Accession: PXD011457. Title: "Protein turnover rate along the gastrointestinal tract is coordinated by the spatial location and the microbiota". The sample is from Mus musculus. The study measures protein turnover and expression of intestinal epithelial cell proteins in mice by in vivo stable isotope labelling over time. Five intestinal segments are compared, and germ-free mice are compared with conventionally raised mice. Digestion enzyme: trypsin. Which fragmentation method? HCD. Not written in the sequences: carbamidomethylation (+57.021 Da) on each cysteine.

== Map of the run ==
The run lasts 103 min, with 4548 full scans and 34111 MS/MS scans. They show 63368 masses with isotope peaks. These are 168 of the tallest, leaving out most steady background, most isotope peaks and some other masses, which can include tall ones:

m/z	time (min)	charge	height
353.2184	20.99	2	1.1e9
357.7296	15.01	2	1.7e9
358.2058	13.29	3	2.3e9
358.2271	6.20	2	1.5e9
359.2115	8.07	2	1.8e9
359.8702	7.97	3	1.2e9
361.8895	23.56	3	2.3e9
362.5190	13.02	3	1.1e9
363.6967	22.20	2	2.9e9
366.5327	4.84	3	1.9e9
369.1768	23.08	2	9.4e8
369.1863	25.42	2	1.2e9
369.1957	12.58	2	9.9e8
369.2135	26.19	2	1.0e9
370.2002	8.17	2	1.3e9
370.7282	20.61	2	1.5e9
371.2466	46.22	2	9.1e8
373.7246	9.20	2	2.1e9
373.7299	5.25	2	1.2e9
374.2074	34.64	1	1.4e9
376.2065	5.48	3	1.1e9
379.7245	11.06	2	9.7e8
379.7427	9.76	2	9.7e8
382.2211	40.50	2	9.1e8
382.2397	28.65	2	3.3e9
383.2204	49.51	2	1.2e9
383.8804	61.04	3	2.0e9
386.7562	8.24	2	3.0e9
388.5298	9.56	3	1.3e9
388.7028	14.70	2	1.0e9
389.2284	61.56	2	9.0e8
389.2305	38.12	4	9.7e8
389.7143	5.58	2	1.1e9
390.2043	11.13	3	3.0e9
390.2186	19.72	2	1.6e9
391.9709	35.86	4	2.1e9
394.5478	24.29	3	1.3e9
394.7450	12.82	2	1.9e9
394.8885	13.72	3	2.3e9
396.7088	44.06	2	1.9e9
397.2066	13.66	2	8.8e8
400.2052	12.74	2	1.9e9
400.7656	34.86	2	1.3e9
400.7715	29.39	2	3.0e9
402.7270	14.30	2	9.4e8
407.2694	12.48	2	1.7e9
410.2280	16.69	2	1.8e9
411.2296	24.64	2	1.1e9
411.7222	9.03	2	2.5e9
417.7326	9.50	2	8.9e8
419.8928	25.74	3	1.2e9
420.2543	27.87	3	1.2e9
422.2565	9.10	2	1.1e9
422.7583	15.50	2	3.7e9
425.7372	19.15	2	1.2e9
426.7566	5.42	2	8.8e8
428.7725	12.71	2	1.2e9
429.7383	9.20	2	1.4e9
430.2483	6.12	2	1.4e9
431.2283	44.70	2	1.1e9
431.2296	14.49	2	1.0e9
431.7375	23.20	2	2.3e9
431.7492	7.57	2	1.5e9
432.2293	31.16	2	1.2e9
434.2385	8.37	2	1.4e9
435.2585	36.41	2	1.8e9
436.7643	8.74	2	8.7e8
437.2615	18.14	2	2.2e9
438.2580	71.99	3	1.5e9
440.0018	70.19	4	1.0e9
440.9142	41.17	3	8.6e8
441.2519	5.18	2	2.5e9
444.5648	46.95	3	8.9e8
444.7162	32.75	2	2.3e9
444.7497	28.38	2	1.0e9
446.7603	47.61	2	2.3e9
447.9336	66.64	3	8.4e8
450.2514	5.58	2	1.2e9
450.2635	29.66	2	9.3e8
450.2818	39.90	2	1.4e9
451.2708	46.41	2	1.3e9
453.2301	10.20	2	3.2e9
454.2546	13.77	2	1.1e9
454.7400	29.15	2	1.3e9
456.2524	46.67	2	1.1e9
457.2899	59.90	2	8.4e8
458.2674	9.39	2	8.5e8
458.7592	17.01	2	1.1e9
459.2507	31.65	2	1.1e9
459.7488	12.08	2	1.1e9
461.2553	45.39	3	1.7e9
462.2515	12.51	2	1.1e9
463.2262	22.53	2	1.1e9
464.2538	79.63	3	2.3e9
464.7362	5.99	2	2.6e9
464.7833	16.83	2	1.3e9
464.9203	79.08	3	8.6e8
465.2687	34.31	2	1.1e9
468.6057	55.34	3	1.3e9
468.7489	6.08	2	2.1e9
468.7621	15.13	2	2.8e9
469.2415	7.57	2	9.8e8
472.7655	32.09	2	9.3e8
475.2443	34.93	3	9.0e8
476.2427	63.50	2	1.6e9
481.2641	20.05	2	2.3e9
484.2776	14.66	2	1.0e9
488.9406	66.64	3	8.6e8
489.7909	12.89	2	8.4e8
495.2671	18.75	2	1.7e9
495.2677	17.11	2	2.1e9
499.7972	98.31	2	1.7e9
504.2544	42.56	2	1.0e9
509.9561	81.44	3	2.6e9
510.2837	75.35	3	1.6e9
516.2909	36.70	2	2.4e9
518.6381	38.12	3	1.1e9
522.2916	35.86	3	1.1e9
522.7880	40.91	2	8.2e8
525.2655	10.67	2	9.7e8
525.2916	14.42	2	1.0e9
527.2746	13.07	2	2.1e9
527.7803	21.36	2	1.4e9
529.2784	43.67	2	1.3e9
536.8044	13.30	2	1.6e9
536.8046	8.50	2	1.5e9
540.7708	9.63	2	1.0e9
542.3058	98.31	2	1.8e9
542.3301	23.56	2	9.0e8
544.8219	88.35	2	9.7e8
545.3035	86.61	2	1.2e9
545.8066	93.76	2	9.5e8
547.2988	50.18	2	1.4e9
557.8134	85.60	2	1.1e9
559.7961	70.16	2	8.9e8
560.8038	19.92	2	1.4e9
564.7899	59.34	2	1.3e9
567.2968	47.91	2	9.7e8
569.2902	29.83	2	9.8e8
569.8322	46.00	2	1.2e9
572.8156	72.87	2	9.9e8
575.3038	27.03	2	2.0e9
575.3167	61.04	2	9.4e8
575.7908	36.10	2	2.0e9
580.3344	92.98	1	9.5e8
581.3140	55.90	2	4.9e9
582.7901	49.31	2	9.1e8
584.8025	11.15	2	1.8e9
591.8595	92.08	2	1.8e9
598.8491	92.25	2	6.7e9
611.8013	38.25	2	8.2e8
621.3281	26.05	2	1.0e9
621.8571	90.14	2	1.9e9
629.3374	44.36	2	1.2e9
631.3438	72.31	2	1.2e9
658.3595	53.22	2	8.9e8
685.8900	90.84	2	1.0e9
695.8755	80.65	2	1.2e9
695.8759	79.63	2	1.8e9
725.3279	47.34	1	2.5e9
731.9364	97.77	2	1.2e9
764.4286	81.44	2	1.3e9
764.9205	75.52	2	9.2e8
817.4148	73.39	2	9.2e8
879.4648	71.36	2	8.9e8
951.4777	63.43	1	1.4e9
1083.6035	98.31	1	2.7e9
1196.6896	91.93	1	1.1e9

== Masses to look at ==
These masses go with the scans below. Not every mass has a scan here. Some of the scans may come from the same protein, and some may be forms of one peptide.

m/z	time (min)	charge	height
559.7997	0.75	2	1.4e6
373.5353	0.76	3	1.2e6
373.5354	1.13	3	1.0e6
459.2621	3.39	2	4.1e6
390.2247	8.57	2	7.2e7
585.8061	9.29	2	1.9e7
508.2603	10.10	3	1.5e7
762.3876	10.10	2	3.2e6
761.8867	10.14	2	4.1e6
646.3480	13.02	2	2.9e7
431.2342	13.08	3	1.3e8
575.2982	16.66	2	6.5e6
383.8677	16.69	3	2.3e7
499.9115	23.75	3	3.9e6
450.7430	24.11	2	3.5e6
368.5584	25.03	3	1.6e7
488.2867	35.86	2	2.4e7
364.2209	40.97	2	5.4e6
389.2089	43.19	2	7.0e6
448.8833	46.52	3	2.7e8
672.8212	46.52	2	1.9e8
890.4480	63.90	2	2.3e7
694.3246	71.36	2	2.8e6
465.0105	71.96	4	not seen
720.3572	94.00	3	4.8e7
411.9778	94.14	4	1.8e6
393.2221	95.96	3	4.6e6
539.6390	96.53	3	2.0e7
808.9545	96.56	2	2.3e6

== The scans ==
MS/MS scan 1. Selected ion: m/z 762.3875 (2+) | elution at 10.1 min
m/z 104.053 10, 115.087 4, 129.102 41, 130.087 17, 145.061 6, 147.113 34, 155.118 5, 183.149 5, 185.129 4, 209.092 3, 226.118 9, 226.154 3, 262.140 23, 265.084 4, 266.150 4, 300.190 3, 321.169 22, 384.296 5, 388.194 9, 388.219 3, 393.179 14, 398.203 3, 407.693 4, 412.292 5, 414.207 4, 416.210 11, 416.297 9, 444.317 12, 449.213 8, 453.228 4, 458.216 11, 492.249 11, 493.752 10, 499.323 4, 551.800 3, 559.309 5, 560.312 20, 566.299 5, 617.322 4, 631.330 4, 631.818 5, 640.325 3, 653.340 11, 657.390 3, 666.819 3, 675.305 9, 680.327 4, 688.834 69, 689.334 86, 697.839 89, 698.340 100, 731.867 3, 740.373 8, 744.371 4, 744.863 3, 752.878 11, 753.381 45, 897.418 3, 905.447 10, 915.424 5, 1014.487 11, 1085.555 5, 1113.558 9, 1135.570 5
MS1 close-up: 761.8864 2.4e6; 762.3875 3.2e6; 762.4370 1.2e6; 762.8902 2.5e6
Leading candidate: SGSRGTERTVVMDK with an M+1 precursor [firm, 99%]
Marked peaks: Imm-M 104.05, y1-H2O 129.10, y1-NH3 130.09, b2 145.06, y1 147.11, y2 262.14, int. TVV 300.19, b4 388.19, y3 393.18, b8-NH3^2 407.69, b8^2 416.21, b9-NH3^2 458.22, y4 492.25, b7 675.31, b13-NH3^2 680.33, b13^2 688.83, b13^2 iso1 689.33, prec-H2O^2 752.88, prec-NH3^2 753.38, b9-NH3 915.42, b10-NH3 1014.49, b11-NH3 1113.56, y10 1135.57

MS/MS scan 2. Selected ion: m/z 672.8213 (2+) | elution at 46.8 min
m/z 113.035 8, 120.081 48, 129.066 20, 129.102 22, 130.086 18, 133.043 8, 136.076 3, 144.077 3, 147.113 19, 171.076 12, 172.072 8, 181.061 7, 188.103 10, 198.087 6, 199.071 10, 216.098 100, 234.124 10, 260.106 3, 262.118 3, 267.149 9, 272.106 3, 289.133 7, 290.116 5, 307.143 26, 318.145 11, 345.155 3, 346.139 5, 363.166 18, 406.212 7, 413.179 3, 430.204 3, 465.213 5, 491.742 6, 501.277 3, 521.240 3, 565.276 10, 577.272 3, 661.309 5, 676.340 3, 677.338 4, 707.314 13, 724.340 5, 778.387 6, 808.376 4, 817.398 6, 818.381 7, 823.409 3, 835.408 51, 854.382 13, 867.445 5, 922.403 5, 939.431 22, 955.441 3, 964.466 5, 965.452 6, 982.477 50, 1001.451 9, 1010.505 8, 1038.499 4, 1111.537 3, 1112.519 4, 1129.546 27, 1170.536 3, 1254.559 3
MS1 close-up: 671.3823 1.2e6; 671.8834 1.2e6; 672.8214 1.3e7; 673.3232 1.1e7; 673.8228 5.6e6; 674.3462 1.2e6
Leading candidate: TNFFGTRDVCK [firm, 99%]
Marked peaks: Imm-F 120.08, y1-H2O 129.10, y1-NH3 130.09, Imm-C(cam) 133.04, y1 147.11, a2 188.10, b2-H2O 198.09, b2-NH3 199.07, b2 216.10, int. NF-CO 234.12, int. VC 260.11, int. NF 262.12, y2-H2O 289.13, y2-NH3 290.12, y2 307.14, b3-H2O 345.16, b3-NH3 346.14, b3 363.17, y3 406.21, int. GTRD 430.20, y8^2 491.74, y4 521.24, y9^2 565.28, y5 677.34, y6 778.39, y7-H2O 817.40, y7-NH3 818.38, y7 835.41, b8-NH3 922.40, b8 939.43, y8-H2O 964.47, y8-NH3 965.45, y8 982.48, a9 1010.51, b9 1038.50, y9-H2O 1111.54, y9-NH3 1112.52, y9 1129.55

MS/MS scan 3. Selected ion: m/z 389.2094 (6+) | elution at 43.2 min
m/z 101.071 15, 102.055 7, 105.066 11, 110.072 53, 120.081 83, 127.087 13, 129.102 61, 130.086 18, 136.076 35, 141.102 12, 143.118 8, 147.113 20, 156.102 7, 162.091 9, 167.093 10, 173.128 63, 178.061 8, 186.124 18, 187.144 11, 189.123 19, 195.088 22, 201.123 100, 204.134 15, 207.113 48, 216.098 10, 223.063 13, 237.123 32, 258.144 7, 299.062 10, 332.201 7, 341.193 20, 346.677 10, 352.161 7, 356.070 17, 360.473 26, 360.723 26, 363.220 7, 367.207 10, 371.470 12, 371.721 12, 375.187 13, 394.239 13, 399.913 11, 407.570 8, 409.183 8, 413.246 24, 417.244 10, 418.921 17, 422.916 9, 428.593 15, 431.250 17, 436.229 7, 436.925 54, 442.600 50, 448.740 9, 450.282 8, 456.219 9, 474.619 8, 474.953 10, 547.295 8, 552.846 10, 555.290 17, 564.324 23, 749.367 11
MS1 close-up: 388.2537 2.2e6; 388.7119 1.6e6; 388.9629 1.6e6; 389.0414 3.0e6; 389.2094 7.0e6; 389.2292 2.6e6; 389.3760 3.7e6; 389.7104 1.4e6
Leading candidate: TYVRDKPHVNVGTIGHVDHGK with an M+1 precursor [good, 90%]
Marked peaks: Imm-H 110.07, y1-H2O 129.10, y1-NH3 130.09, Imm-Y 136.08, y1 147.11, y2-H2O 186.12, y2 204.13, a2 237.12, y3 341.19, y6^2 346.68, y7^2 375.19, y4 456.22, y5 555.29, y7 749.37

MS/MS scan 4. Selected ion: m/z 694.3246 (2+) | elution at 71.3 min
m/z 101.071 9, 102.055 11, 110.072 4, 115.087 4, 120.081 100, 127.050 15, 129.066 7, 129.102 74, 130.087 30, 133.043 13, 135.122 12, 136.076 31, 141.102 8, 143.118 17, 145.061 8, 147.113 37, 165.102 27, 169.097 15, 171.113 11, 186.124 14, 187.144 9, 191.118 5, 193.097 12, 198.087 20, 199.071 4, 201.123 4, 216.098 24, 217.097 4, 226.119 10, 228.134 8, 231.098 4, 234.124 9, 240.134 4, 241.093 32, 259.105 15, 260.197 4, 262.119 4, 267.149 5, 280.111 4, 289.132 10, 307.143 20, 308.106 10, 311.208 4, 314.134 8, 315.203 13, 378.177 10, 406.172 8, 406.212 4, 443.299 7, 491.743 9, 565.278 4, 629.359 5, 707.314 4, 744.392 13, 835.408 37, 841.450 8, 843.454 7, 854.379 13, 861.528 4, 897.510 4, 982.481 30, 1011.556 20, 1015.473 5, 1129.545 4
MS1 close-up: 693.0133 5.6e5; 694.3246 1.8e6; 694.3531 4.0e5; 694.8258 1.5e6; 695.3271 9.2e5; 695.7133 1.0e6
Against scan 2, the neutral mass is about 43.01 Da heavier. The peaks in common include that scan's y1, y2, y3, y7, y8, y8^2, y9 and y9^2. Moved by the same mass: scan 2's b2 to 259.11, b3 to 406.17.
Leading candidate: (+43.01)-TNFFGTRDVCK [good, 90%]
Marked peaks: Imm-F 120.08, y1-H2O 129.10, y1-NH3 130.09, Imm-C(cam) 133.04, b1 145.06, y1 147.11, b2-H2O 241.09, b2 259.11, y2-H2O 289.13, y2 307.14, a3 378.18, b3 406.17, y3 406.21, y8^2 491.74, y9^2 565.28, y7 835.41, y8 982.48, y9 1129.55

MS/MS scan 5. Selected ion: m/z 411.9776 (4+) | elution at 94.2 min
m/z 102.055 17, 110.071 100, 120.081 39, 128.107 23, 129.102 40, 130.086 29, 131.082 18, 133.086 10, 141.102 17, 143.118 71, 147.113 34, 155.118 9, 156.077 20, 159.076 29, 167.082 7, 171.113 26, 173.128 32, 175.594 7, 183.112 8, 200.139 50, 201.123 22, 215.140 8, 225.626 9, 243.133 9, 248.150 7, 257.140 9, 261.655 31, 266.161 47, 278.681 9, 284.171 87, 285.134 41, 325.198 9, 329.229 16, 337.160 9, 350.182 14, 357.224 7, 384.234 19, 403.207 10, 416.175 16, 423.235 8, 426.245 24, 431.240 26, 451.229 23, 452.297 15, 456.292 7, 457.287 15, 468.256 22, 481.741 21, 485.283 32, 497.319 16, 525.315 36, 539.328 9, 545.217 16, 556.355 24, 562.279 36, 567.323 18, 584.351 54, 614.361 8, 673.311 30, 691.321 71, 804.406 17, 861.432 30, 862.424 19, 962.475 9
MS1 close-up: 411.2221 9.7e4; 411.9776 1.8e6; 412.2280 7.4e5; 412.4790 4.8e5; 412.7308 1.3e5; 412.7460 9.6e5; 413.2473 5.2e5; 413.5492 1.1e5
Leading candidate: NIRTVVTGIEMFHK [firm, 99%]
Marked peaks: Imm-E 102.06, Imm-H 110.07, Imm-F 120.08, y1-H2O 129.10, y1-NH3 130.09, int. TG-CO 131.08, int. GI-CO 143.12, y1 147.11, int. TG 159.08, int. GI 171.11, int. TV-CO 173.13, int. TV-H2O 183.11, a2 200.14, int. TV 201.12, int. IE-CO 215.14, int. IE 243.13, int. FH-CO 257.14, y2-H2O 266.16, y2 284.17, int. FH 285.13, y5-H2O^2 337.16, int. RTV 357.22, b3 384.23, int. MFH 416.18, y3 431.24, int. RTVV 456.29, a4 457.29, b4-NH3 468.26, y8^2 481.74, b4 485.28, int. EMFH 545.22, a5 556.36, y4 562.28, b5-NH3 567.32, b5 584.35, y5-H2O 673.31, y5 691.32, y6 804.41, y7 861.43, y8 962.48

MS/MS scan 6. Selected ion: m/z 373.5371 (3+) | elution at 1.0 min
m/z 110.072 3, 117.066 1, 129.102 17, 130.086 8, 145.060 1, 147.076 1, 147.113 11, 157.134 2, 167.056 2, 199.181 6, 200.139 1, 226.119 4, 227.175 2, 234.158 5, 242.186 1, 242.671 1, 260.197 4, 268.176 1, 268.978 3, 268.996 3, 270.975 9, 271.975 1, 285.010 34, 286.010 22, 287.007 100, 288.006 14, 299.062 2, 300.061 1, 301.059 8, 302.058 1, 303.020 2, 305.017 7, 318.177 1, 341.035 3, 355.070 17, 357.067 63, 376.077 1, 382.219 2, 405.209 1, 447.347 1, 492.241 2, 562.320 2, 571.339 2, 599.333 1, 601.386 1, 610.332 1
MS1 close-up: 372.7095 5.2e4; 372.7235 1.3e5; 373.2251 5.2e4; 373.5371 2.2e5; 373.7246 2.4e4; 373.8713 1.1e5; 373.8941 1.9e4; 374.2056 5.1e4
Leading candidate: KRNLDSSGNK [good, 90%]
Marked peaks: y1-H2O 129.10, y1-NH3 130.09, y1 147.11, b2-NH3 268.18, y3 318.18, b3-NH3 382.22, y4 405.21, y5 492.24, b5-NH3 610.33

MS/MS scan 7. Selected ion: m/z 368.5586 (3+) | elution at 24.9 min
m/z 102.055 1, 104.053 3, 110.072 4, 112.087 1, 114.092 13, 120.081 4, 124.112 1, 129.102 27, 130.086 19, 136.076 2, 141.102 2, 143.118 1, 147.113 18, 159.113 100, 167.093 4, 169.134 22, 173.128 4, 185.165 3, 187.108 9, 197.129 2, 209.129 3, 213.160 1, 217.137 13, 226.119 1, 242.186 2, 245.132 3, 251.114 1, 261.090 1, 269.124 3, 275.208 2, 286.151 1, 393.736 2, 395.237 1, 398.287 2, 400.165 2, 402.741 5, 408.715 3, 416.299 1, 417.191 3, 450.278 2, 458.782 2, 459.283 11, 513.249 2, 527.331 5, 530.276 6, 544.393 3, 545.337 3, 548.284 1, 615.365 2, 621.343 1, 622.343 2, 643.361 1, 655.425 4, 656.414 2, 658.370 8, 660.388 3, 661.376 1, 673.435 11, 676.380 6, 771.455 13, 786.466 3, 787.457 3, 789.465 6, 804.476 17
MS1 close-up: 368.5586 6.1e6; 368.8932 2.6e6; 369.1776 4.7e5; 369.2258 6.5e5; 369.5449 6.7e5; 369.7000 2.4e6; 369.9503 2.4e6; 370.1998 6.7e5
Leading candidate: SVLMERLKK [firm, 99%]
Marked peaks: Imm-E 102.06, Imm-M 104.05, Imm-R-NH3 112.09, y1-H2O 129.10, y1-NH3 130.09, y1 147.11, a2 159.11, int. VL-CO 185.17, b2 187.11, int. VL 213.16, int. LM-CO 217.14, int. LK 242.19, int. LM 245.13, int. ME 261.09, y2 275.21, int. ER 286.15, y6-H2O^2 393.74, int. RLK 398.29, y6^2 402.74, int. MER 417.19, y7-H2O^2 450.28, y7^2 459.28, int. ERLK 527.33, int. LMER 530.28, y4 544.39, y5-H2O 655.43, y5-NH3 656.41, y5 673.44, y6-H2O 786.47, y6-NH3 787.46, y6 804.48

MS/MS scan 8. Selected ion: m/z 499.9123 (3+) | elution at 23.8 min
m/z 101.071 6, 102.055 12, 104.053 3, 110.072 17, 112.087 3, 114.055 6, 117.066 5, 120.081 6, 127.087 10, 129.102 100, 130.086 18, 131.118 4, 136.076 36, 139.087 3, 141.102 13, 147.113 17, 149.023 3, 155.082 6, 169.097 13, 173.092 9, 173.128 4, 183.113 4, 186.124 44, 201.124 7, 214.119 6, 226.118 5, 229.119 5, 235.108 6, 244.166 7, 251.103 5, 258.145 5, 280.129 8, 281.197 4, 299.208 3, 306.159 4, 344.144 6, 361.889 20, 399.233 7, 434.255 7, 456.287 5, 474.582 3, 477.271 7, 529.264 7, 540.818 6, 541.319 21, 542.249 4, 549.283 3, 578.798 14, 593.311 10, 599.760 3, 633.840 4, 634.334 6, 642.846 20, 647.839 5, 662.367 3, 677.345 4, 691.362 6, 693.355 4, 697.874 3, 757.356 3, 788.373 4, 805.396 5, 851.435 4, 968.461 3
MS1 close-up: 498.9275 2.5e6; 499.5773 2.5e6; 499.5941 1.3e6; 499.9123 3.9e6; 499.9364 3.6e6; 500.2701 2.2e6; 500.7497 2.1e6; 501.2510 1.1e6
Leading candidate: GKLDDYQERMNK with an M+1 precursor [firm, 99%]
Marked peaks: Imm-Q 101.07, Imm-E 102.06, Imm-M 104.05, Imm-R-NH3 112.09, y1-H2O 129.10, y1-NH3 130.09, Imm-Y 136.08, b3-H2O^2 141.10, y1 147.11, b2-NH3 169.10, b2 186.12, b3-H2O 281.20, b3 299.21, int. LDD 344.14, b5 529.26, y8^2 542.25, y9^2 599.76, y5 677.35, y6-NH3 788.37, y6 805.40, y7 968.46

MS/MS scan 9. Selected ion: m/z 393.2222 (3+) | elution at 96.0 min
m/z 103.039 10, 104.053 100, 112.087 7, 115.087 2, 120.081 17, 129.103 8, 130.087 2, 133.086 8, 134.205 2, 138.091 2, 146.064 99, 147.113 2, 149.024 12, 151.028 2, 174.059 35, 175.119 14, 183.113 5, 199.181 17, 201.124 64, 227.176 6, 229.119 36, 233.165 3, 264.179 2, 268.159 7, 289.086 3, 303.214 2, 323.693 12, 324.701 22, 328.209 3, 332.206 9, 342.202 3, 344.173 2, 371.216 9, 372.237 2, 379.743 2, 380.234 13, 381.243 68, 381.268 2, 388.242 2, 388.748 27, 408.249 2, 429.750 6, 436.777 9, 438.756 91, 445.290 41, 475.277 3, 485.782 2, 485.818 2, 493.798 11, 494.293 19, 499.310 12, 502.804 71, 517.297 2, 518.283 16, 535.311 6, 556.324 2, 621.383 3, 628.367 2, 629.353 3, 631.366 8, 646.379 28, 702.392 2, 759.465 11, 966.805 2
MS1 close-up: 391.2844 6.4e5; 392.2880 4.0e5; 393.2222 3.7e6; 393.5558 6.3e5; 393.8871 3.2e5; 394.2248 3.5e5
Leading candidate: (+42.01)-MDLLFGRRK [firm, 99%]
Marked peaks: Imm-M 104.05, Imm-R-NH3 112.09, Imm-F 120.08, y1-H2O 129.10, y1-NH3 130.09, a1 146.06, y1 147.11, b1 174.06, int. LL-CO 199.18, int. DL-CO 201.12, int. LL 227.18, int. DL 229.12, b2 289.09, y2 303.21, y5-NH3^2 323.69, y5^2 332.21, int. DLL 342.20, y6-NH3^2 380.23, y6^2 388.75, y7-NH3^2 436.78, y7^2 445.29, y8-H2O^2 493.80, y8-NH3^2 494.29, y4-NH3 499.31, y8^2 502.80, int. FGRR 517.30, y5-NH3 646.38, y6-NH3 759.47

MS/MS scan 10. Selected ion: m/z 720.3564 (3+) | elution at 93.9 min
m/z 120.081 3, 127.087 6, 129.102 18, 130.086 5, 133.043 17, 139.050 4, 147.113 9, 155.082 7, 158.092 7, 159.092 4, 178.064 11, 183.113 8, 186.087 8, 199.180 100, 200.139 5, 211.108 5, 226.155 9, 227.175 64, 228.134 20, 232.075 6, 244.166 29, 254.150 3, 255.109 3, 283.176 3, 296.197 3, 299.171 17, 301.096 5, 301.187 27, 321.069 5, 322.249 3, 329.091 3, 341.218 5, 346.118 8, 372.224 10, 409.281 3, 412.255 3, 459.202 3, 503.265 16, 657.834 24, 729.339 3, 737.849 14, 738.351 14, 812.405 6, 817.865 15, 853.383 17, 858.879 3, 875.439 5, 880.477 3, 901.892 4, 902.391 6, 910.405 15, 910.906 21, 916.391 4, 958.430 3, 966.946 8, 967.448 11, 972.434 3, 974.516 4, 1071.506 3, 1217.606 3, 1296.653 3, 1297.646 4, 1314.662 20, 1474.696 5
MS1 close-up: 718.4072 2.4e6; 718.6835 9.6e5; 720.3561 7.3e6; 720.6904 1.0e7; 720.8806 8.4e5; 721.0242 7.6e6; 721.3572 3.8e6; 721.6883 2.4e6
Leading candidate: ILLNACCPGWVRTDMAGPK [firm, 99%]
Marked peaks: int. PG-CO 127.09, y1-H2O 129.10, y1-NH3 130.09, Imm-C(cam) 133.04, y1 147.11, int. PG 155.08, int. NA-CO 158.09, Imm-W 159.09, int. NA 186.09, a2 199.18, int. LN-CO 200.14, y2-H2O 226.16, b2 227.18, int. LN 228.13, int. AC 232.08, y2 244.17, y3-H2O 283.18, int. LNA 299.17, y3 301.19, int. CC 321.07, b3-H2O 322.25, int. LLN 341.22, int. NAC 346.12, y4 372.22, int. LLNA 412.26, int. LNAC 459.20, y5 503.27, y12^2 657.83, y13-NH3^2 729.34, y13^2 737.85, y13^2 iso1 738.35, y14^2 817.87, y15^2 853.38, y8 875.44, y16-NH3^2 901.89, y16-NH3^2 iso1 902.39, y16^2 910.41, y16^2 iso1 910.91, y17-NH3^2 958.43, y17^2 966.95, y17^2 iso1 967.45, y9 974.52, y11 1217.61, y12-H2O 1296.65, y12-NH3 1297.65, y12 1314.66, y13 1474.70

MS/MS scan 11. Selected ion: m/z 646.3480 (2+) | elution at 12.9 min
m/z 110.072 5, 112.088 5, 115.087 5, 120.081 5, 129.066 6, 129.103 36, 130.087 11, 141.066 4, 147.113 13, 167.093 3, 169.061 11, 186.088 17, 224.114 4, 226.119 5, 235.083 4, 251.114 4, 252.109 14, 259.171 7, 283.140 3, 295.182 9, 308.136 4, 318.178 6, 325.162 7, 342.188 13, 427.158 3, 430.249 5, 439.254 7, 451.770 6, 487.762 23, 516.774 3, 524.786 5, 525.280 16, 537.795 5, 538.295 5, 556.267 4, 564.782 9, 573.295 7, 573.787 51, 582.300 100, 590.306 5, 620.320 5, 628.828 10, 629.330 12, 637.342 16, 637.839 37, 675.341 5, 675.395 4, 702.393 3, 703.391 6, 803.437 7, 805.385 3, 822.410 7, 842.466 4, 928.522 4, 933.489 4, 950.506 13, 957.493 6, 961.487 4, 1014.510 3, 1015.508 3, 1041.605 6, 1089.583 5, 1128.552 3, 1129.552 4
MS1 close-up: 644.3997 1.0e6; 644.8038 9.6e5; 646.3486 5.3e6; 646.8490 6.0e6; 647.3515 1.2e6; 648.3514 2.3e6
Leading candidate: GQRFTLRDGNK [firm, 99%]
Marked peaks: Imm-R-NH3 112.09, Imm-F 120.08, y1-H2O 129.10, y1-NH3 130.09, y1 147.11, b2-NH3 169.06, b2 186.09, y3 318.18, b3-NH3 325.16, b3 342.19, b7^2 430.25, b8^2 487.76, b10-NH3^2 564.78, b10^2 573.30, b5 590.31, prec-H2O^2 637.34, prec-NH3^2 637.84, a6 675.40, y6 702.39, b6 703.39, y7 803.44, b7-NH3 842.47, y8-NH3 933.49, y8 950.51, b8-NH3 957.49, b9-NH3 1014.51, b9-NH3 iso1 1015.51, y9-NH3 1089.58, b10-NH3 1128.55, b10-NH3 iso1 1129.55

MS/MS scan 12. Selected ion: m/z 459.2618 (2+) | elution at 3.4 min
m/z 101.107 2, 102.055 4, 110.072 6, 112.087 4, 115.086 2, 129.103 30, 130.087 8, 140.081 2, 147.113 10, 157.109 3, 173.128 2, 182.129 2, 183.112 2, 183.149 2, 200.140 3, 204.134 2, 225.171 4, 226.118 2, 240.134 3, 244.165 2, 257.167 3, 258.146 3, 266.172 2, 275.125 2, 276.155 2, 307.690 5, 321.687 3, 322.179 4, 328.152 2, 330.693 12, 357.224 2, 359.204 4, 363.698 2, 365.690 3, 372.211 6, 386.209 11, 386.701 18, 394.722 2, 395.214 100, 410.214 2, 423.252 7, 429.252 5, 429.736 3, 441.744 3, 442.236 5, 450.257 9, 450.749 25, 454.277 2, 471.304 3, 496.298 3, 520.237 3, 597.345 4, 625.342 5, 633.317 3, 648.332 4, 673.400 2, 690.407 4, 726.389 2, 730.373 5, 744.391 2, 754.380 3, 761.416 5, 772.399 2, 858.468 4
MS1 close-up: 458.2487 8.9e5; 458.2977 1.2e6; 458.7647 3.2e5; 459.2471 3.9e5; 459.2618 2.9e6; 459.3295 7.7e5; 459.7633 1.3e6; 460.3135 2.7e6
Leading candidate: RLSREEK [firm, 99%]
Marked peaks: Imm-K 101.11, Imm-E 102.06, Imm-R-NH3 112.09, y1-H2O 129.10, y1-NH3 130.09, y1 147.11, b4^2 257.17, y2-H2O 258.15, y2 276.16, b5^2 321.69, b3 357.22, b6^2 386.21, prec-H2O^2 450.26, prec-NH3^2 450.75, b4-NH3 496.30, b5-NH3 625.34, y5 648.33, y6-NH3 744.39, b6-NH3 754.38, y6 761.42

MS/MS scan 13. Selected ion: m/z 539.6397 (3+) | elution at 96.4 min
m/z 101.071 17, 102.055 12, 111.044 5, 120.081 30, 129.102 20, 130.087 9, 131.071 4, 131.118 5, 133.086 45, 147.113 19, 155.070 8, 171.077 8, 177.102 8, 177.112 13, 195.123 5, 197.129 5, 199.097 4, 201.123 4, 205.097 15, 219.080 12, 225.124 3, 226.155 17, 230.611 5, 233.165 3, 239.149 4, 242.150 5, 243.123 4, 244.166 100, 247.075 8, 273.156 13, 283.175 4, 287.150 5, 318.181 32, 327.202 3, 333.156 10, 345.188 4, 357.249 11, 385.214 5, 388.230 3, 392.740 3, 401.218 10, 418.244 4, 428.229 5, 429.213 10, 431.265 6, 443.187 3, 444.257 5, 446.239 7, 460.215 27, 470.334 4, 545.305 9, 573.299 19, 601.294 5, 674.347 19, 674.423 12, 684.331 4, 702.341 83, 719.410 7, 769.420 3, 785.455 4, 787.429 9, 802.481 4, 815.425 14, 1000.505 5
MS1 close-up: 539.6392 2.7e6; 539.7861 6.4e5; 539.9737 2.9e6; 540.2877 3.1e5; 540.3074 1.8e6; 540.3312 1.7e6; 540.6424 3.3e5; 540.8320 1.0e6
Leading candidate: TSRDIELQGFLIPK [firm, 99%]
Marked peaks: Imm-Q 101.07, Imm-E 102.06, Imm-F 120.08, y1-H2O 129.10, y1-NH3 130.09, y1 147.11, b2-H2O 171.08, int. GF-CO 177.10, int. GF 205.10, y2-H2O 226.16, b4^2 230.61, int. LQ 242.15, y2 244.17, b5^2 287.15, int. GFL 318.18, int. QGF 333.16, b3 345.19, y3 357.25, int. GFLI 431.27, b4-NH3 443.19, int. LQGF 446.24, b4 460.22, y4 470.33, a5 545.31, b5 573.30, a6 674.35, y6 674.42, b6-H2O 684.33, b6 702.34, y7-NH3 785.46, a7 787.43, y7 802.48, b7 815.43, b9 1000.51

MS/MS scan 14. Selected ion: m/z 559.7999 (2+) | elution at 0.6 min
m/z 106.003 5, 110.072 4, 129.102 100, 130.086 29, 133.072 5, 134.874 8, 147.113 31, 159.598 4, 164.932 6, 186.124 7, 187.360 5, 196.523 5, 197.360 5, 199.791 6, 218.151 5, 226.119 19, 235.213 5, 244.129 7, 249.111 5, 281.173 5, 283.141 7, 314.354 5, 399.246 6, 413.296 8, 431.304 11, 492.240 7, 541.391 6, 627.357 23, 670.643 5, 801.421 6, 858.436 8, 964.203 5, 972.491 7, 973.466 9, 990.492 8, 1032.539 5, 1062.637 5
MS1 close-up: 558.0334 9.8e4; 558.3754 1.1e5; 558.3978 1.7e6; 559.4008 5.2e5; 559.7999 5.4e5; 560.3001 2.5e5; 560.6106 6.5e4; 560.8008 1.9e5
Leading candidate: KRNLDSSGNK [good, 95%]
Marked peaks: y1-H2O 129.10, y1-NH3 130.09, y1 147.11, y2-NH3 244.13, b3 399.25, y5 492.24, b5 627.36, b7 801.42, b8 858.44, b9 972.49, y9-NH3 973.47, y9 990.49

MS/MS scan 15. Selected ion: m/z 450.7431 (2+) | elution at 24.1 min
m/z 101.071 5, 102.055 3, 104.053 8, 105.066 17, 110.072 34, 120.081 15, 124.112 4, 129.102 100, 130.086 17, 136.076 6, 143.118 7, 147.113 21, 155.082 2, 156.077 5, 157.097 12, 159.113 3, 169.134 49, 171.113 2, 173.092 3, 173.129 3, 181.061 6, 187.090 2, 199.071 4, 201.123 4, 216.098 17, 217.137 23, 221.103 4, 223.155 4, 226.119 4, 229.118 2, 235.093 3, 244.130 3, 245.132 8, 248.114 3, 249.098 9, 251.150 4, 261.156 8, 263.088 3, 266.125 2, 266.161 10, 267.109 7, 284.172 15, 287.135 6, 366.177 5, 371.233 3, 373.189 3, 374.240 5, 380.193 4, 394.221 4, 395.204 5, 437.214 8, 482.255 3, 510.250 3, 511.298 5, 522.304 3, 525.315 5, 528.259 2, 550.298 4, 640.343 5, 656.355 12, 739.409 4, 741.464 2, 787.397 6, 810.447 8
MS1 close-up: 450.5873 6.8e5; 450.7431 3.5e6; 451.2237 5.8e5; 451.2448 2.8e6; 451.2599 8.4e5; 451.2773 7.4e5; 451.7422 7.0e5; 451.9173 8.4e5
Leading candidate: LMMLQHK [firm, 99%]
Marked peaks: Imm-Q 101.07, Imm-M 104.05, Imm-H 110.07, y1-H2O 129.10, y1-NH3 130.09, y1 147.11, a2 217.14, b2 245.13, y2-H2O 266.16, y2 284.17, int. MLQ 373.19, y3-H2O 394.22, y3-NH3 395.20, int. MLQH 510.25, y4 525.32, y5 656.36, y6 787.40

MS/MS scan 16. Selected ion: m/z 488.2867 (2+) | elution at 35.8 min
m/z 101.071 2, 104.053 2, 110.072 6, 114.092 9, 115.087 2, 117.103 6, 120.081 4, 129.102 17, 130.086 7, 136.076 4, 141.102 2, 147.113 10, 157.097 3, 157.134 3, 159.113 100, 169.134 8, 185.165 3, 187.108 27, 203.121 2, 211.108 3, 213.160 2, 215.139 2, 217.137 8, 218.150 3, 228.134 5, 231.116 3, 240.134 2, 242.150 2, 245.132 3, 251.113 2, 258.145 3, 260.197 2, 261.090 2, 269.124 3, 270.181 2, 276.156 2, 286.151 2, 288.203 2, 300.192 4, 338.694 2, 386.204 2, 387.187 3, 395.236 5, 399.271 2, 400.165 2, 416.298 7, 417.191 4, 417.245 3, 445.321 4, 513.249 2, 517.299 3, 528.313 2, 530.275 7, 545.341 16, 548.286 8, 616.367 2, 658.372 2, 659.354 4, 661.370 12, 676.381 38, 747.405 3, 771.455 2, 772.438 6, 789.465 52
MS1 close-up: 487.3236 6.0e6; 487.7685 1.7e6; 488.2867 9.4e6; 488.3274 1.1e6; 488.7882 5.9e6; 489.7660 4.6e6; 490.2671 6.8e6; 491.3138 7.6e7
Relative to scan 7, the neutral mass is about 128.10 Da lighter. Recurring here: that scan's b2 and y1. Moved by the same mass, divided by the ion's charge: that scan's y4 to 416.30 (y3 here), y5 to 545.34 (y4 here), y6 to 676.38 (y5 here), y6^2 to 338.69 (y5^2 here), y7^2 to 395.24 (y6^2 here).
Leading candidate: SVLMERLK [firm, 99%]
Marked peaks: Imm-M 104.05, y1-H2O 129.10, y1-NH3 130.09, y1 147.11, a2 159.11, int. VL-CO 185.17, b2 187.11, int. VL 213.16, int. LM-CO 217.14, int. LM 245.13, y2 260.20, int. ME 261.09, int. ER 286.15, b3 300.19, y5^2 338.69, y6^2 395.24, y3-NH3 399.27, y3 416.30, int. MER 417.19, y4-NH3 528.31, int. LMER 530.28, y4 545.34, y5-H2O 658.37, y5-NH3 659.35, y5 676.38, y6-H2O 771.46, y6-NH3 772.44, y6 789.47

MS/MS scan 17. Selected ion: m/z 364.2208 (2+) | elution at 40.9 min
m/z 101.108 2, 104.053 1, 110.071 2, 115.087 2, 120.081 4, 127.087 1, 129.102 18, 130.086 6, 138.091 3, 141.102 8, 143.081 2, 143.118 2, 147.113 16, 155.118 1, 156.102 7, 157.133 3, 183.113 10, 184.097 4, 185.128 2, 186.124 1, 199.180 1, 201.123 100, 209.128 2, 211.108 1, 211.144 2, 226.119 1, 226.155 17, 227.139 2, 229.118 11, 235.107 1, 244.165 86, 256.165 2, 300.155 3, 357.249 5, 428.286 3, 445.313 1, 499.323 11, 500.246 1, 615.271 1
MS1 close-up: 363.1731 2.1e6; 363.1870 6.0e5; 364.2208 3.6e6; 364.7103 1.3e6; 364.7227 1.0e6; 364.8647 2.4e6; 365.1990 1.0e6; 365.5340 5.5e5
Leading candidate: DLAAIPK [firm, 98%]
Marked peaks: Imm-K 101.11, int. AA-CO 115.09, y1-H2O 129.10, y1-NH3 130.09, int. AA 143.08, y1 147.11, int. LA-CO 157.13, int. LA 185.13, a2 201.12, b2-H2O 211.11, int. IP 211.14, y2-H2O 226.16, y2-NH3 227.14, b2 229.12, y2 244.17, int. LAA 256.17, b3 300.16, y3 357.25, y4 428.29, y5 499.32

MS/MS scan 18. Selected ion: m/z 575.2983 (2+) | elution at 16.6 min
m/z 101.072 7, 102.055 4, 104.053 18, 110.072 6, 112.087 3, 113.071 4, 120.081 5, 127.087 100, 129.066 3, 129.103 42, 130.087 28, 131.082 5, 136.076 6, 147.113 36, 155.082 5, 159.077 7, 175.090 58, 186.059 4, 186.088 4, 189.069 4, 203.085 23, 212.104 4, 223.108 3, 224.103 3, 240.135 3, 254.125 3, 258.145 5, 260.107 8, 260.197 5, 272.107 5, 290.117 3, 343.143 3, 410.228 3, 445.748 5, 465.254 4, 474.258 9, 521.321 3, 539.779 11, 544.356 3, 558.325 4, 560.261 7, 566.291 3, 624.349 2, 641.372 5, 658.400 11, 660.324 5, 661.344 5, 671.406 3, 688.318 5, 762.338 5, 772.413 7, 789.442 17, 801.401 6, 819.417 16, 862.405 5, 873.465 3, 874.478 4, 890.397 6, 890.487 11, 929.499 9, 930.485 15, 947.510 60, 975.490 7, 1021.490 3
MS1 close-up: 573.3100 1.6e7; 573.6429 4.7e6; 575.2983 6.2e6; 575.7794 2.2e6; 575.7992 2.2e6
Leading candidate: AMGTMNRQLK [firm, 99%]
Marked peaks: Imm-Q 101.07, Imm-M 104.05, Imm-R-NH3 112.09, y1-H2O 129.10, y1-NH3 130.09, int. GT-CO 131.08, y1 147.11, int. GT 159.08, a2 175.09, int. MG 189.07, b2 203.09, b3 260.11, y2 260.20, int. MGT-H2O 272.11, int. MGT 290.12, b4-H2O 343.14, y7^2 445.75, y8-H2O^2 465.25, y8^2 474.26, y9^2 539.78, y4 544.36, prec-H2O^2 566.29, y5-NH3 641.37, y5 658.40, b7 762.34, y6-NH3 772.41, y6 789.44, a8 862.41, y7-NH3 873.47, b8 890.40, y7 890.49, y8-H2O 929.50, y8-NH3 930.49, y8 947.51

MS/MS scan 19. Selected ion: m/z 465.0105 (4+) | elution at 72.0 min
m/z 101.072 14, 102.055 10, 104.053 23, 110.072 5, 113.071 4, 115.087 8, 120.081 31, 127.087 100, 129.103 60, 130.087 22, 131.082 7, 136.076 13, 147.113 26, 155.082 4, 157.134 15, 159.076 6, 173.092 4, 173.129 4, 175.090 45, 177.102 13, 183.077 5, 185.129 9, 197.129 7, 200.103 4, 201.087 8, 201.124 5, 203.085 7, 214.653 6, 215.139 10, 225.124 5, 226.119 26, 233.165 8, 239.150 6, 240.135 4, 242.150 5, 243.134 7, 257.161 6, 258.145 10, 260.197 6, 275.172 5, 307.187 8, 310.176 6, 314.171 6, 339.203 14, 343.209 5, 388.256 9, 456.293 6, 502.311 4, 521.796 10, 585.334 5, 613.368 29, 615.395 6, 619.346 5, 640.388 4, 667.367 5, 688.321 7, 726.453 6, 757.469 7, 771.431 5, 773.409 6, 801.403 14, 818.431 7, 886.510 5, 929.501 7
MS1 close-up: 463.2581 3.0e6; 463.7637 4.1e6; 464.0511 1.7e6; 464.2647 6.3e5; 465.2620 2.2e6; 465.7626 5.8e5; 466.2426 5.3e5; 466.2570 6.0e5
Leading candidate: AMGTMNRQLKLPQIQK [good, 90%]
Marked peaks: Imm-Q 101.07, Imm-M 104.05, y1-H2O 129.10, y1-NH3 130.09, y1 147.11, a2 175.09, b2 203.09, y2-H2O 257.16, y2-NH3 258.15, y2 275.17, y5^2 307.19, int. LPQ 339.20, y3 388.26, y5 613.37, y6 726.45

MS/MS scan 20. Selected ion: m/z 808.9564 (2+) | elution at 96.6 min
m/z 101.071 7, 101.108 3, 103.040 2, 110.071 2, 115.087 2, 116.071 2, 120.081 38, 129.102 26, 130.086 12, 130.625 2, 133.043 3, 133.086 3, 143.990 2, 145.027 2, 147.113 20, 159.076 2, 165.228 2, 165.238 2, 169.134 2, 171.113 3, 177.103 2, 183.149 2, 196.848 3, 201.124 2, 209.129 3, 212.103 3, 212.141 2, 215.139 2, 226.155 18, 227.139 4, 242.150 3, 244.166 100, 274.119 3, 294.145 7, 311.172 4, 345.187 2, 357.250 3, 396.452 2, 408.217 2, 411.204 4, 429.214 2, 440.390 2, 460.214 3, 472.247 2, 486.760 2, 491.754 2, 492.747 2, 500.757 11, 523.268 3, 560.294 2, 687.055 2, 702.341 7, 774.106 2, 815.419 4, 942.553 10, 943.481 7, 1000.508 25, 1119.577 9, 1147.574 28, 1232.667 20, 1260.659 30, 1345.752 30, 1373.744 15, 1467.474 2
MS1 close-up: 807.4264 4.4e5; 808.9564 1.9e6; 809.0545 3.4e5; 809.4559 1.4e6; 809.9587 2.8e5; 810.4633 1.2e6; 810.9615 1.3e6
Same neutral mass as scan 13, at another charge and at about the same time. Recurring here: that scan's b3, b4, b6, b7, b9, y1, y2 and y3.
Leading candidate: TSRDIELQGFLIPK [firm, 99%]
Marked peaks: Imm-Q 101.07, Imm-K 101.11, Imm-F 120.08, y1-H2O 129.10, y1-NH3 130.09, y1 147.11, y2-H2O 226.16, y2-NH3 227.14, int. LQ 242.15, y2 244.17, b3 345.19, y3 357.25, b7^2 408.22, b4 460.21, b8^2 472.25, b9-H2O^2 491.75, b9^2 500.76, b6 702.34, b7 815.42, b8 943.48, b9 1000.51, a10 1119.58, b10 1147.57, a11 1232.67, b11 1260.66, a12 1345.75, b12 1373.74

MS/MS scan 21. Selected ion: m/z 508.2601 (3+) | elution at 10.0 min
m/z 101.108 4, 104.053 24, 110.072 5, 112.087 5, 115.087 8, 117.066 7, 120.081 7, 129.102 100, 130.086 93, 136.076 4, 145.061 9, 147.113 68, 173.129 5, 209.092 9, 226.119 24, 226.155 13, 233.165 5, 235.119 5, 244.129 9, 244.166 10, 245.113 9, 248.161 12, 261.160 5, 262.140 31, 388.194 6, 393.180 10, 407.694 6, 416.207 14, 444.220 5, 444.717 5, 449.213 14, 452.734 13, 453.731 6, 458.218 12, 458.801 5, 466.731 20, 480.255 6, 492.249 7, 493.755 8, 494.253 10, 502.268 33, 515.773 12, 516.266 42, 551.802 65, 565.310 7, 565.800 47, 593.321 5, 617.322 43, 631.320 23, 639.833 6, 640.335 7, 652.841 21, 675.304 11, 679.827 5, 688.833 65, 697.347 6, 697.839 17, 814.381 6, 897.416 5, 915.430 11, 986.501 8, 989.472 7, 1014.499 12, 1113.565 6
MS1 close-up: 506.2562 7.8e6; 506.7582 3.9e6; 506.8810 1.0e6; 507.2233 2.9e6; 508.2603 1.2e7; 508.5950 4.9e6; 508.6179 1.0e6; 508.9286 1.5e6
Leading candidate: SGSRGTERTVVMDK [firm, 99%]
Marked peaks: Imm-K 101.11, Imm-M 104.05, Imm-R-NH3 112.09, a2 117.07, y1-H2O 129.10, y1-NH3 130.09, b2 145.06, y1 147.11, y2-H2O 244.13, y2-NH3 245.11, y2 262.14, b4 388.19, y3 393.18, b8-NH3^2 407.69, b8^2 416.21, int. RGTE 444.22, b9-NH3^2 458.22, b9^2 466.73, y8-H2O^2 480.26, y4 492.25, b10^2 516.27, b11^2 565.80, b12^2 631.32, b7 675.30, b13-H2O^2 679.83, b13^2 688.83, b8-NH3 814.38, b9-NH3 915.43, b10-NH3 1014.50, b11-NH3 1113.57

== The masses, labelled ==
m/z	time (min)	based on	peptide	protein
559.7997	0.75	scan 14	KRNLDSSGNK	Safb
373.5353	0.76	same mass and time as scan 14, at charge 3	KRNLDSSGNK	Safb
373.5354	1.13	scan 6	KRNLDSSGNK	Safb
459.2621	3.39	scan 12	RLSREEK	Safb
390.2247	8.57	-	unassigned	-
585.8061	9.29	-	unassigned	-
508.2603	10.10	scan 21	SGSRGTERTVVMDK	Safb
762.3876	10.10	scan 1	SGSRGTERTVVMDK with an M+1 precursor	Safb
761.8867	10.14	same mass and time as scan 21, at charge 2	SGSRGTERTVVMDK	Safb
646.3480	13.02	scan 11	GQRFTLRDGNK	Tufm
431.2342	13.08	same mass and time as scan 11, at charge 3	GQRFTLRDGNK	Tufm
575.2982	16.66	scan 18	AMGTMNRQLK	Chmp2a
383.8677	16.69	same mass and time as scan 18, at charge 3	AMGTMNRQLK	Chmp2a
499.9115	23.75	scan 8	GKLDDYQERMNK with an M+1 precursor	Caprin1
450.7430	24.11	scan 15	LMMLQHK	Kif21a
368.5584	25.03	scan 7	SVLMERLKK	Safb
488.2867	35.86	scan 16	SVLMERLK	Safb
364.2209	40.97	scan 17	DLAAIPK	Ablim1 (or a close relative)
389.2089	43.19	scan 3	TYVRDKPHVNVGTIGHVDHGK with an M+1 precursor	Tufm
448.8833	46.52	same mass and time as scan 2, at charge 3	TNFFGTRDVCK	Cbr1
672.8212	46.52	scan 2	TNFFGTRDVCK	Cbr1
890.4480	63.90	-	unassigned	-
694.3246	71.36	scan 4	(+43.01)-TNFFGTRDVCK	Cbr1
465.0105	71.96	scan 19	AMGTMNRQLKLPQIQK	Chmp2a
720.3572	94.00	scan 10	ILLNACCPGWVRTDMAGPK	Cbr1
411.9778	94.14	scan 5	NIRTVVTGIEMFHK	Tufm
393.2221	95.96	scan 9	(+42.01)-MDLLFGRRK	Chmp2a
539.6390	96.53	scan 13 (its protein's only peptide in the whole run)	TSRDIELQGFLIPK	Cyp2d22 (rests on one peptide)
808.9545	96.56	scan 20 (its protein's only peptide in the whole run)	TSRDIELQGFLIPK	Cyp2d22 (rests on one peptide)

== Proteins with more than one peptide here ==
- Scans 1, 6, 7, 12, 14, 16 and 21: 5 peptides of Scaffold attachment factor B1 (Safb, D3YXK2). These scans cover residues 45-63, 415-421 and 577-590 of its 937 residues.
- Scans 2, 4 and 10: 2 peptides of Carbonyl reductase [NADPH] 1 (Cbr1, P48758). These scans cover residues 113-123 and 221-239 of its 277 residues.
- Scans 3, 5 and 11: 3 peptides of Elongation factor Tu, mitochondrial (Tufm, Q8BFR5). These scans cover residues 50-70, 298-311 and 419-429 of its 452 residues.
- Scans 9, 18 and 19: 3 peptides of Charged multivesicular body protein 2a (Chmp2a, Q9DB34). These scans cover residues 1-9 and 109-124 of its 222 residues.